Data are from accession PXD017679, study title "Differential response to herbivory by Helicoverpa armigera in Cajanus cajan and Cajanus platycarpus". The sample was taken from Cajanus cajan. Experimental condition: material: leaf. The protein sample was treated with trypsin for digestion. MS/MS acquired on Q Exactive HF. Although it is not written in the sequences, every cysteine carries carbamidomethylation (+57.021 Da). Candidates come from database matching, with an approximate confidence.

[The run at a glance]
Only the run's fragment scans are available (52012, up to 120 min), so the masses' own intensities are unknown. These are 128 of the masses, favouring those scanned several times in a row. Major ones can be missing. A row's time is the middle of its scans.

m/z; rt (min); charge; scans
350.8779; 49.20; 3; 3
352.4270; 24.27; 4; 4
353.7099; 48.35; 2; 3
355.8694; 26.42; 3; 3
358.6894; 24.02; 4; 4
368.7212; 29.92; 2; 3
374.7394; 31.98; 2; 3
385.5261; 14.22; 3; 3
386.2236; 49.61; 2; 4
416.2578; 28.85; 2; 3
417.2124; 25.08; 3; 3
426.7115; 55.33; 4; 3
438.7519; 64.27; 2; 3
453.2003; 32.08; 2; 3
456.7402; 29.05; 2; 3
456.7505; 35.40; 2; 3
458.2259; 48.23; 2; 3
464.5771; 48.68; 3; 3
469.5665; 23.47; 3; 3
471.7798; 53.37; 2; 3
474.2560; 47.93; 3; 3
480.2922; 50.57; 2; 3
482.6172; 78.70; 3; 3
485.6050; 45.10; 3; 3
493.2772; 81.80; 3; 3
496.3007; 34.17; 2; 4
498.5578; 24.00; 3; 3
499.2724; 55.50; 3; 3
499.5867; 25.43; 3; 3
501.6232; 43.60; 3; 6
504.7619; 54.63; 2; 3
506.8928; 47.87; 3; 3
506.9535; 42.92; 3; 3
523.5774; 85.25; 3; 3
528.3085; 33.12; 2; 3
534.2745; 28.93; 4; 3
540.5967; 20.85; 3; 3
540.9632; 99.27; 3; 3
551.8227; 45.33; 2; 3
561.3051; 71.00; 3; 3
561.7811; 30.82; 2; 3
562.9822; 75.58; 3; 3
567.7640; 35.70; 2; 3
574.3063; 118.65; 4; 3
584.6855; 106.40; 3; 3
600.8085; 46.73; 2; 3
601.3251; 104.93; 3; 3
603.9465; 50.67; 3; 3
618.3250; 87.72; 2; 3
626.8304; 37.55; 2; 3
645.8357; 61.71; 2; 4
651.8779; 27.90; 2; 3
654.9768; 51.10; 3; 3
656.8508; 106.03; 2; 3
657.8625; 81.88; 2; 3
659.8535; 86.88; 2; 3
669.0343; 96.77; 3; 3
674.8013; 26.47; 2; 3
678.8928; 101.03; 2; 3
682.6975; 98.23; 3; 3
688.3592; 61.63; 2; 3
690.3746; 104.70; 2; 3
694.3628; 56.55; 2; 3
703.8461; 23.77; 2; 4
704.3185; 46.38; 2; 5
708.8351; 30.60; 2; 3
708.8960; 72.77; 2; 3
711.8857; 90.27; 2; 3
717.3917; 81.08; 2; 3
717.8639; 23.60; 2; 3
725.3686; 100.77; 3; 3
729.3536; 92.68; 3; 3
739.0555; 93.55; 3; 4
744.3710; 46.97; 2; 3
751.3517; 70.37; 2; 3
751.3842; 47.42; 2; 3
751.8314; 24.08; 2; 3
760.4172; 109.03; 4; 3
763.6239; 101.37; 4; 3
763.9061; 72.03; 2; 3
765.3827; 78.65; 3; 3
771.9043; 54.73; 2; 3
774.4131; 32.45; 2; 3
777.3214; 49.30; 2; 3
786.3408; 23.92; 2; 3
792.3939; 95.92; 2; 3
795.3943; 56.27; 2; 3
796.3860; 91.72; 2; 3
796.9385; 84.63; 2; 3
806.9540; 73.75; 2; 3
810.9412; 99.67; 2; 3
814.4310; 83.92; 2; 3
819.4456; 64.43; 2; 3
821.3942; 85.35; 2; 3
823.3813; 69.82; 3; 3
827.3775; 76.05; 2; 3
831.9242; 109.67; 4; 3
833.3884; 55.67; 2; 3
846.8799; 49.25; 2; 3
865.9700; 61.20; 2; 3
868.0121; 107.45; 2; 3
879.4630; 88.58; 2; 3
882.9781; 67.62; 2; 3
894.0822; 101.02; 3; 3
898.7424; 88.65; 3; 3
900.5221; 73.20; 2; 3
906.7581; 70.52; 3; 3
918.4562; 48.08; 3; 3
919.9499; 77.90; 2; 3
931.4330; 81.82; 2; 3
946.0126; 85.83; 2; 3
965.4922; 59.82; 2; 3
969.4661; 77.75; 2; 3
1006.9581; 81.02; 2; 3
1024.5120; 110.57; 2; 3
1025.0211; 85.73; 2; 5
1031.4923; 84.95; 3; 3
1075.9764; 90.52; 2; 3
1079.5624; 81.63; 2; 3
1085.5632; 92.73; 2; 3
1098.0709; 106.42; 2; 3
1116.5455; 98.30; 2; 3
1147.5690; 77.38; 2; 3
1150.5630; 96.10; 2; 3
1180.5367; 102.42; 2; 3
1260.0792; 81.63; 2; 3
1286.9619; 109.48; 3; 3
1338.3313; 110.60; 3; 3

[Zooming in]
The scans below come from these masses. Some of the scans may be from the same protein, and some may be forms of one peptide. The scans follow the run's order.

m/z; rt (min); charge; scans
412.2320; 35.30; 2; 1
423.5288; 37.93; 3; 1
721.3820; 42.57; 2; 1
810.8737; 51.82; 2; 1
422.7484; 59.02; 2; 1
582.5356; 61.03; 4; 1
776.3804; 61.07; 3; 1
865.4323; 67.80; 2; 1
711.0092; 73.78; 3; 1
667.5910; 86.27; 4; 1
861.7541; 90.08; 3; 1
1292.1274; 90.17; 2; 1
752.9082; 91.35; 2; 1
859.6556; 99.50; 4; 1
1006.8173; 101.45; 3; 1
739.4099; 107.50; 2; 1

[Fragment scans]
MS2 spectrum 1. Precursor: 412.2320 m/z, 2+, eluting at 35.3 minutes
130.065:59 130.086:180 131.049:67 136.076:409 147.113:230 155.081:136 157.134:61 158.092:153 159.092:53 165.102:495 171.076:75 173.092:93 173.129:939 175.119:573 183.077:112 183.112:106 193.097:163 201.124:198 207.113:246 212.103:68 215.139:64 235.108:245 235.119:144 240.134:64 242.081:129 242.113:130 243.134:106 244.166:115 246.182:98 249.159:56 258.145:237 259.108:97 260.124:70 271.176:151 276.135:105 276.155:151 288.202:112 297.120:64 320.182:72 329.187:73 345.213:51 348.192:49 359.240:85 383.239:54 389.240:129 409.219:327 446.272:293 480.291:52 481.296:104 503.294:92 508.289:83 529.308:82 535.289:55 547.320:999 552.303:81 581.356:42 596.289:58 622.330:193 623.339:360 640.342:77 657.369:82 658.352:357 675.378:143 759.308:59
Best hit: TVAYIEK
Match probability: 90%
Protein: FAD-dependent oxidoreductase domain-containing protein 1 (KK1_044491, A0A151QWA6)
Explained peaks:
y1-NH3 130.09
imm(Y) 136.08
y1 147.11
a2 173.13
b2-H2O 183.11
b2 201.12
a3 244.17
y2-H2O 258.15
y2 276.16
int AYI 348.19
y3 389.24
y4 552.30
y5 623.34

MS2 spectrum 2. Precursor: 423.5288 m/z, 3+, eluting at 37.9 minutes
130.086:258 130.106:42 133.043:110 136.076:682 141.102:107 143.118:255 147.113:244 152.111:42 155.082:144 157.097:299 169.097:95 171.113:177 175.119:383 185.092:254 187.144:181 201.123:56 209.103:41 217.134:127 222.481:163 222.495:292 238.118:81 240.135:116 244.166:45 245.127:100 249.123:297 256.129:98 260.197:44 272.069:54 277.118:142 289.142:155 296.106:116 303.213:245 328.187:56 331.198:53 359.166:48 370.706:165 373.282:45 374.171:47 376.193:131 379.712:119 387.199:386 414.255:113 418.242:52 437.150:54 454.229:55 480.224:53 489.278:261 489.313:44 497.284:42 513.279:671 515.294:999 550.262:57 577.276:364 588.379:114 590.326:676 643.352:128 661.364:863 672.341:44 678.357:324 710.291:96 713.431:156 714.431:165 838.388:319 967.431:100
Best hit: GPFECYPDRK
Match probability: 99%
Protein: beta-galactosidase (KK1_029234, A0A151S2J1)
Explained peaks:
y1-NH3 130.09
imm(C(cam)) 133.04
imm(Y) 136.08
y1 147.11
y2++ 152.11
b2 155.08
y2 303.21
int PFE 374.17
y3 418.24
int FEC 437.15
y4-H2O 497.28
y4 515.29
y5 678.36
y6 838.39
y7 967.43

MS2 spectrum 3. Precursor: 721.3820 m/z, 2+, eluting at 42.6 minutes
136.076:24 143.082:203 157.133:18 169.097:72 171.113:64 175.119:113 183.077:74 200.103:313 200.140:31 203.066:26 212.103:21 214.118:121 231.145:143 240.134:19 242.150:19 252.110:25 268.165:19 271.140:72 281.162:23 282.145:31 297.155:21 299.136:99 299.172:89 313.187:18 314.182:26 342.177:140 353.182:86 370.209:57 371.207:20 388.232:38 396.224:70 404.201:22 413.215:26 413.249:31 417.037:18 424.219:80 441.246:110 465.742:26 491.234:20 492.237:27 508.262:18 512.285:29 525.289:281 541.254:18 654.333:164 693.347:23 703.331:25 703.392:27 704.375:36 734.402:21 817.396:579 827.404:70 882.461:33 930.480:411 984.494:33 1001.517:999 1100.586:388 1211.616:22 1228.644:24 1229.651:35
Best hit: AAAQVAIYEHNVR
Match probability: 99%
Protein: beta-galactosidase (KK1_029234, A0A151S2J1)
Explained peaks:
imm(Y) 136.08
b2 143.08
int VA 171.11
y1 175.12
int AQ 200.10
b3 214.12
int HN 252.11
int AAQ 271.14
int AQV 299.17
a4 314.18
b4 342.18
int AAQV 370.21
y3-NH3 371.21
y3 388.23
a5 413.25
b5-NH3 424.22
b5 441.25
y7++ 465.74
y4-NH3 508.26
b6 512.29
y4 525.29
y5 654.33
y6 817.40
y7 930.48
y8-NH3 984.49
y8 1001.52
y9 1100.59
y10-NH3 1211.62
y10 1228.64
y10 isotope 1229.65

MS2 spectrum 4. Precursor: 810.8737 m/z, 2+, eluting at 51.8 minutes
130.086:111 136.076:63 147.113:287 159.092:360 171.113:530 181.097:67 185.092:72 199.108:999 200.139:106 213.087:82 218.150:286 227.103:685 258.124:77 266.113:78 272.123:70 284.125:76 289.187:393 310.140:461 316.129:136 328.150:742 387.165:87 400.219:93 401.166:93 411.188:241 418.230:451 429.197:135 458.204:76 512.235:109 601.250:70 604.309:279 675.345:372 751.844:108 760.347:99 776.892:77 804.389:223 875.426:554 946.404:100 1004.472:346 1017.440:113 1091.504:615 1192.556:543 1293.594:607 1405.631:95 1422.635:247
Best hit: TPETTSEAEAWEAAK
Match probability: 99%
Protein: Protein TAB2 homolog, chloroplastic (KK1_010647, A0A151TWJ1)
Explained peaks:
y1-NH3 130.09
y1 147.11
imm(W) 159.09
a2 171.11
b2-H2O 181.10
b2 199.11
y2-H2O 200.14
y2 218.15
int PE 227.10
int AW 258.12
int AEA 272.12
y3 289.19
b3-H2O 310.14
int WE 316.13
b3 328.15
int EAW 387.17
y4-H2O 400.22
int EAEA 401.17
b4-H2O 411.19
y4 418.23
b4 429.20
int AEAW 458.20
b5-H2O 512.24
y5 604.31
y6 675.35
y14-NH3++ 751.84
y14++ 760.35
y7 804.39
y8 875.43
b9 946.40
y9 1004.47
b10 1017.44
y10 1091.50
y11 1192.56
y12 1293.59
y13-NH3 1405.63
y13 1422.64

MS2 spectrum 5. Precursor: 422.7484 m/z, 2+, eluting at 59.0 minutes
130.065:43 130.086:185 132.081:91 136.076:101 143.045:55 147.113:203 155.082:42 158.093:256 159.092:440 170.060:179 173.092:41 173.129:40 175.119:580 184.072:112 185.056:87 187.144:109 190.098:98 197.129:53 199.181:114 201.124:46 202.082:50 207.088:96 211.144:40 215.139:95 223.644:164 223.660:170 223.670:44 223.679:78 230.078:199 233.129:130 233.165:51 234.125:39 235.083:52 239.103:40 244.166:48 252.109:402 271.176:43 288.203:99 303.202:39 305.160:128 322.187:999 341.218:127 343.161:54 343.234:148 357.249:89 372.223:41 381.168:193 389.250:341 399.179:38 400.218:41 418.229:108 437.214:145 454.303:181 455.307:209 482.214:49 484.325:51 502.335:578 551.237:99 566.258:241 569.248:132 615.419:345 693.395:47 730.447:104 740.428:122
Best hit: NDLLTIR
Match probability: 99%
Protein: DENN domain-containing protein 5B (KK1_016084, A0A151T3H6)
Explained peaks:
y1-NH3 158.09
y1 175.12
a2 202.08
b2 230.08
y2-NH3 271.18
y2 288.20
b3 343.16
y3-NH3 372.22
y3 389.25
y4-H2O 484.33
y4 502.34
y5 615.42
y6 730.45

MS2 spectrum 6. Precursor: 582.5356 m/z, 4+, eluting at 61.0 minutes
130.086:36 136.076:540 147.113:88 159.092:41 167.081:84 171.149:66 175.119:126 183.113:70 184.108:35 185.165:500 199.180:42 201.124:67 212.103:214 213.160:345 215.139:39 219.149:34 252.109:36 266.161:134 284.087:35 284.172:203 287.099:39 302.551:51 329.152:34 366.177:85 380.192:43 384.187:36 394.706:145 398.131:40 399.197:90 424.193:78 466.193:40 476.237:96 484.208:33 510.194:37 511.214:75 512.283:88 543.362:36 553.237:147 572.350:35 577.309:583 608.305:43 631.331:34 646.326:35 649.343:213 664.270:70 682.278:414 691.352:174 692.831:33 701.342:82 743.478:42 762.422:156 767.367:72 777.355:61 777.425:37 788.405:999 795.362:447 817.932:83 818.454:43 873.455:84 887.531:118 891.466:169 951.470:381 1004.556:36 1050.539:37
Best hit: ATHNEELIEGDNIEIHLDHK
Match probability: 99%
Protein: beta-galactosidase (KK1_029234, A0A151S2J1)
Explained peaks:
y1-NH3 130.09
y1 147.11
y2-H2O 266.16
y2 284.17
int GDN 287.10
int HLD 366.18
int EIH 380.19
y3 399.20
b4 424.19
int HNEE 510.19
y4 512.28
b5 553.24
y10-H2O++ 608.31
y5-H2O 631.33
y5 649.34
b6-H2O 664.27
b6 682.28
y12-H2O++ 701.34
y6 762.42
a7 767.37
b7-H2O 777.36
b7 795.36
y7-H2O 873.46
y7 891.47
y8 1004.56
Looks chimeric with: LVYPNPAAYR (2+), giving y1 175.12, b2 213.16, y5 577.31, y6 691.35, y7 788.41, y8 951.47, y9 1050.54

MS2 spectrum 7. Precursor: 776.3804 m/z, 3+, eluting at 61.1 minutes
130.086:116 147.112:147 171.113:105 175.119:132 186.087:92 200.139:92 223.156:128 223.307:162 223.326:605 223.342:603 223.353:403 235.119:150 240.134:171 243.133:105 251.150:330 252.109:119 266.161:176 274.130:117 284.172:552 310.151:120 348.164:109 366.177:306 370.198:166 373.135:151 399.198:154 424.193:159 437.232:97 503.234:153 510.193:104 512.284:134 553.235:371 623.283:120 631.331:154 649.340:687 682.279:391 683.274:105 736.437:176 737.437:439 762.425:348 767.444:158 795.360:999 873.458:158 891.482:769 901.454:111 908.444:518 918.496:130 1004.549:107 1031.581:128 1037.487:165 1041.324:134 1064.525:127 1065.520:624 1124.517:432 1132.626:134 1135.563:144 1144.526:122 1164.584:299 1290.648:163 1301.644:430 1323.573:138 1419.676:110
The same neutral mass as scan 6, at another charge and at about the same time. Shared peaks include that scan's b7, y1, y2, y3, y4, y5, y6 and y8.
Best hit: ATHNEELIEGDNIEIHLDHK
Match probability: 99%
Protein: beta-galactosidase (KK1_029234, A0A151S2J1)
Explained peaks:
y1-NH3 130.09
y1 147.11
int IH-CO 223.16
int EL 243.13
int IH 251.15
int HN 252.11
y2-H2O 266.16
y2 284.17
b3 310.15
int HLD 366.18
int NEE 373.14
y3 399.20
b4 424.19
y7-H2O++ 437.23
int HLDH 503.23
int HNEE 510.19
y4 512.28
b5 553.24
y5-H2O 631.33
y5 649.34
b6 682.28
y6 762.43
b7 795.36
y7-H2O 873.46
b8 908.44
y8 1004.55
b9 1037.49
y11 1290.65
b12 1323.57
y12 1419.68

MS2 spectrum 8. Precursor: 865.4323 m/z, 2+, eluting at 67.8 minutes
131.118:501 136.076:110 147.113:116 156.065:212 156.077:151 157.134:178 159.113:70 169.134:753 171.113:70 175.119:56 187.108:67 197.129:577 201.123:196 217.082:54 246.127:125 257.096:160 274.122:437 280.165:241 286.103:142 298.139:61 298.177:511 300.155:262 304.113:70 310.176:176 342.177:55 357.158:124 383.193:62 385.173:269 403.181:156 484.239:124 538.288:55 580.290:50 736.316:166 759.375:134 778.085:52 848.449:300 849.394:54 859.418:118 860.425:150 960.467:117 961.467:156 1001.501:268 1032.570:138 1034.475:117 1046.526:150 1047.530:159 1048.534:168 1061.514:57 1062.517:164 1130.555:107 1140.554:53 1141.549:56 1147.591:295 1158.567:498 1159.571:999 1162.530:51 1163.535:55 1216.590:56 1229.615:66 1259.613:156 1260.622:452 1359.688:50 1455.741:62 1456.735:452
Best hit: LCPVTPTTTGYDIYK via the M+1 peak
Match probability: 99%
Protein: beta-galactosidase (KK1_029234, A0A151S2J1)
Explained peaks:
imm(Y) 136.08
y1 147.11
a2 246.13
b2 274.12
y2 310.18
y4 538.29
y7 859.42
y7 isotope 860.43
y8 960.47
y8 isotope 961.47
y9 1061.51
y9 isotope 1062.52
y10-H2O 1140.55
y10-NH3 1141.55
y10 1158.57
y10 isotope 1159.57
y11 1259.61
y11 isotope 1260.62
y13 1455.74
y13 isotope 1456.74

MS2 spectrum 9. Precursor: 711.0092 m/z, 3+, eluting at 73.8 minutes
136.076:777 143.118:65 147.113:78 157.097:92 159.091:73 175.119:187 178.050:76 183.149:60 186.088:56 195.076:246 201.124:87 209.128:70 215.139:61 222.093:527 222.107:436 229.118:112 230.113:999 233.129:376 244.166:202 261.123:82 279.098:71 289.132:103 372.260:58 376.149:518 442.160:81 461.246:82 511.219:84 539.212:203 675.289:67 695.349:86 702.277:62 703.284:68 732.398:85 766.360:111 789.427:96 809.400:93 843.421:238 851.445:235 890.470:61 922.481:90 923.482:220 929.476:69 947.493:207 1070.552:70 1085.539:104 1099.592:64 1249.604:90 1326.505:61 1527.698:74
Best hit: unassigned

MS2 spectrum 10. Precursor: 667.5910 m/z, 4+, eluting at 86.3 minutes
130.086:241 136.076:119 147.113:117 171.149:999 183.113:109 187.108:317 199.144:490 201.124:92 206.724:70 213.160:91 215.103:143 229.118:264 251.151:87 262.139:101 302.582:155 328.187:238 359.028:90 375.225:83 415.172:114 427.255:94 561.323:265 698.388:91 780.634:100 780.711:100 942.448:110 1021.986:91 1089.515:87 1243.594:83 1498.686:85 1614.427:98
Best hit: VVLDVVYNHLQGSGPFDEHSVLDK
Match probability: 90%
Protein: Pullulanase 1, chloroplastic (KK1_023096, A0A151T0V7)
Explained peaks:
y1-NH3 130.09
imm(Y) 136.08
y1 147.11
a2 171.15
int SV 187.11
b2 199.14
int LD-CO 201.12
int VL 213.16
int DV 215.10
int LD 229.12
int HL 251.15
y2 262.14
int VLD 328.19
y3 375.23
int YNH 415.17
b4 427.26
y5 561.32
y6 698.39
y8 942.45
y18++ 1021.99
y9 1089.52
y11 1243.59
y14-NH3 1498.69

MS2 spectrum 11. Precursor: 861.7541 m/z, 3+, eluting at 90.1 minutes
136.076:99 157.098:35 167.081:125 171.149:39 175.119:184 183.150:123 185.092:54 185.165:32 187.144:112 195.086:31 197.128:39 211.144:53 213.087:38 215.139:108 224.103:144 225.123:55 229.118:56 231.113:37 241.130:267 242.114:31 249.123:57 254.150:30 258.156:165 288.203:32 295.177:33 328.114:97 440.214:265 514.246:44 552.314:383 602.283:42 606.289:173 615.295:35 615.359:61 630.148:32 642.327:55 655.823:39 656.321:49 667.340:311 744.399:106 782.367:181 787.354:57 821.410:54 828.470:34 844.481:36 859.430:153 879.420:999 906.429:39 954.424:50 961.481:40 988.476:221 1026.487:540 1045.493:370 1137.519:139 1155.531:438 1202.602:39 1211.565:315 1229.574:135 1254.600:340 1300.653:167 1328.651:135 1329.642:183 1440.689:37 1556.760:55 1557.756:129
Best hit: TRPLFEDEGPSVVEFPDDYTIR via the M+1 peak
Match probability: 99%
Protein: Kinesin-like protein (KK1_012621, A0A151TH15)
Explained peaks:
imm(Y) 136.08
int PS-CO 157.10
int PS-H2O 167.08
y1 175.12
int PL-CO 183.15
int PS 185.09
int TI-CO 187.14
int TI-H2O 197.13
int PL 211.14
int PD 213.09
int TI 215.14
int GPS-H2O 224.10
int VE 229.12
b2-NH3 241.13
int GPS 242.11
b2 258.16
y2 288.20
int PDD 328.11
y7++ 440.21
b9-H2O++ 514.25
y4 552.31
int PLFED 602.28
b11-H2O++ 606.29
b11++ 615.30
b5 615.36
b12-H2O++ 655.82
b12-NH3++ 656.32
y5 667.34
b6 744.40
y6 782.37
b7 859.43
y7 879.42
b8 988.48
y8 1026.49
b9 1045.49
y9-H2O 1137.52
y9 1155.53
b11-H2O 1211.57
b11 1229.57
y10 1254.60
a12 1300.65
b12 1328.65
y12 1440.69
b14 1556.76
b14 isotope 1557.76

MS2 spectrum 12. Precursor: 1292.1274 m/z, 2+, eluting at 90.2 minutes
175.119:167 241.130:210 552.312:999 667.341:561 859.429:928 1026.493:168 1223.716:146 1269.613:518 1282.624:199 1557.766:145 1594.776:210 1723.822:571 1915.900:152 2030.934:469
Best hit: TRPLFEDEGPSVVEFPDDYTIR via the M+1 peak
Match probability: 90%
Protein: Kinesin-like protein (KK1_012621, A0A151TH15)
Explained peaks:
y1 175.12
b2-NH3 241.13
y4 552.31
y5 667.34
b7 859.43
y8 1026.49
prec-H2O++ 1282.62
y14 1594.78
y15 1723.82
b17 1915.90
b18 2030.93

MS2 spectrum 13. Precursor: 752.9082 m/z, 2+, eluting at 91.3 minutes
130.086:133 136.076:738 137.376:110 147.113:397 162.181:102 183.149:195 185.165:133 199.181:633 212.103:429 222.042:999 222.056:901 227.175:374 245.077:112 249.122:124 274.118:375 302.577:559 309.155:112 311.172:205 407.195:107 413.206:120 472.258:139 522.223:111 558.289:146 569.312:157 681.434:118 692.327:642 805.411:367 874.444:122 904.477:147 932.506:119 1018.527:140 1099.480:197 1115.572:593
Best hit: LLYPNVIGIDEMK
Match probability: 99%
Protein: DENN domain-containing protein 5B (KK1_016084, A0A151T3H6)
Explained peaks:
y1-NH3 130.09
imm(Y) 136.08
y1 147.11
a2 199.18
int PN 212.10
b2 227.18
int DE 245.08
int PNV 311.17
y3 407.20
y4 522.22
y10++ 558.29
y6 692.33
y7 805.41
y8 904.48
y9 1018.53
y10 1115.57

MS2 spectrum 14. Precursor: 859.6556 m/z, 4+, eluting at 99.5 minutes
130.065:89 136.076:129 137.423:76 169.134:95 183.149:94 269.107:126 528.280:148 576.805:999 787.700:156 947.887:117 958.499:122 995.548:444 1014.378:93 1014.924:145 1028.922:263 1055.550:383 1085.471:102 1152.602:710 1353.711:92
Best hit: HMGLGGDDSWSPCVHEQYLIPPVSYTFSVR via the M+1 peak
Match probability: 60%
Protein: beta-galactosidase (KK1_029234, A0A151S2J1), if the peptide is right
Explained peaks:
imm(Y) 136.08
b2 269.11
y9++ 528.28
y10++ 576.81
y8 958.50
b18++ 1028.92
y9 1055.55
b19++ 1085.47
y10 1152.60

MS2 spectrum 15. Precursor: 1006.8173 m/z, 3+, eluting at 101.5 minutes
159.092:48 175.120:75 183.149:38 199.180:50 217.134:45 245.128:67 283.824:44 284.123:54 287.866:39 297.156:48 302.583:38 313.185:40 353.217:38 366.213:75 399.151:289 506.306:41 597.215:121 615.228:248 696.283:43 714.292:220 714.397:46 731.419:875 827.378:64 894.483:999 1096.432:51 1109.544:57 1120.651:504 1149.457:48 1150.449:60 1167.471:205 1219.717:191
Best hit: no confident match

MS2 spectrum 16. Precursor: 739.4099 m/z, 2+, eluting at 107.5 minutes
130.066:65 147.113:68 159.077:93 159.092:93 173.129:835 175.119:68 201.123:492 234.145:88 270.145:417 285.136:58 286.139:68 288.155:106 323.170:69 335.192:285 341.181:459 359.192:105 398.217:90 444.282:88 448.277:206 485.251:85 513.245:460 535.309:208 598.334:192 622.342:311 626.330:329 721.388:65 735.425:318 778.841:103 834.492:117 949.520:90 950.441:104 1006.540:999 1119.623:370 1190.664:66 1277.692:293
Best hit: SLSALGDVLSSLTSK
Match probability: 99%
Protein: Kinesin-like protein (KK1_012621, A0A151TH15)
Explained peaks:
y1 147.11
int SA 159.08
a2 173.13
b2 201.12
y2 234.15
b3-H2O 270.15
int LGD 286.14
b3 288.16
y3 335.19
b4-H2O 341.18
b4 359.19
y4 448.28
y5 535.31
y6 622.34
y7 735.43
y8 834.49
y9 949.52
y10 1006.54
y11 1119.62
y12 1190.66
y13 1277.69

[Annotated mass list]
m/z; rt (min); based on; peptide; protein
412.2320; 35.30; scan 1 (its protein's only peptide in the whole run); TVAYIEK; FAD-dependent oxidoreductase domain-containing protein 1 (A0A151QWA6) (rests on one peptide)
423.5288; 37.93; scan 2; GPFECYPDRK; beta-galactosidase (A0A151S2J1)
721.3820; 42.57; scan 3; AAAQVAIYEHNVR; beta-galactosidase (A0A151S2J1)
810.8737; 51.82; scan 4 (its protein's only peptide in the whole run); TPETTSEAEAWEAAK; Protein TAB2 homolog, chloroplastic (A0A151TWJ1) (rests on one peptide)
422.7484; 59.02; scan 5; NDLLTIR; DENN domain-containing protein 5B (A0A151T3H6)
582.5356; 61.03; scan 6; ATHNEELIEGDNIEIHLDHK; beta-galactosidase (A0A151S2J1)
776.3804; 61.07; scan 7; ATHNEELIEGDNIEIHLDHK; beta-galactosidase (A0A151S2J1)
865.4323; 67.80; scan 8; LCPVTPTTTGYDIYK via the M+1 peak; beta-galactosidase (A0A151S2J1)
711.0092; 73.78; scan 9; unassigned; -
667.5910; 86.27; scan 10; VVLDVVYNHLQGSGPFDEHSVLDK; Pullulanase 1, chloroplastic (A0A151T0V7)
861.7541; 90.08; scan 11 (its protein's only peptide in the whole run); TRPLFEDEGPSVVEFPDDYTIR via the M+1 peak; Kinesin-like protein (A0A151TH15) (rests on one peptide)
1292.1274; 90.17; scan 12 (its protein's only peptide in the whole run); TRPLFEDEGPSVVEFPDDYTIR via the M+1 peak; Kinesin-like protein (A0A151TH15) (rests on one peptide)
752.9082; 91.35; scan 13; LLYPNVIGIDEMK; DENN domain-containing protein 5B (A0A151T3H6)
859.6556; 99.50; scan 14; HMGLGGDDSWSPCVHEQYLIPPVSYTFSVR via the M+1 peak (uncertain); beta-galactosidase (A0A151S2J1), if the peptide is right
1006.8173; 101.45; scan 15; unassigned; -
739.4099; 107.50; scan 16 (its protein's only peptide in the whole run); SLSALGDVLSSLTSK; Kinesin-like protein (A0A151TH15) (rests on one peptide)

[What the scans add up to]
- Scans 2, 3, 6, 7 and 8: 4 peptides of beta-galactosidase (KK1_029234, A0A151S2J1). These scans cover residues 969-991, 1048-1067 and 1098-1112 of its 1118 residues. Scan 14 may belong here too.
- Scans 5 and 13: 2 peptides of DENN domain-containing protein 5B (KK1_016084, A0A151T3H6). These scans cover residues 332-344 and 632-638 of its 1206 residues.
- Scans 11, 12 and 16: 2 peptides of Kinesin-like protein (KK1_012621, A0A151TH15). These scans cover residues 141-162 and 382-396 of its 530 residues.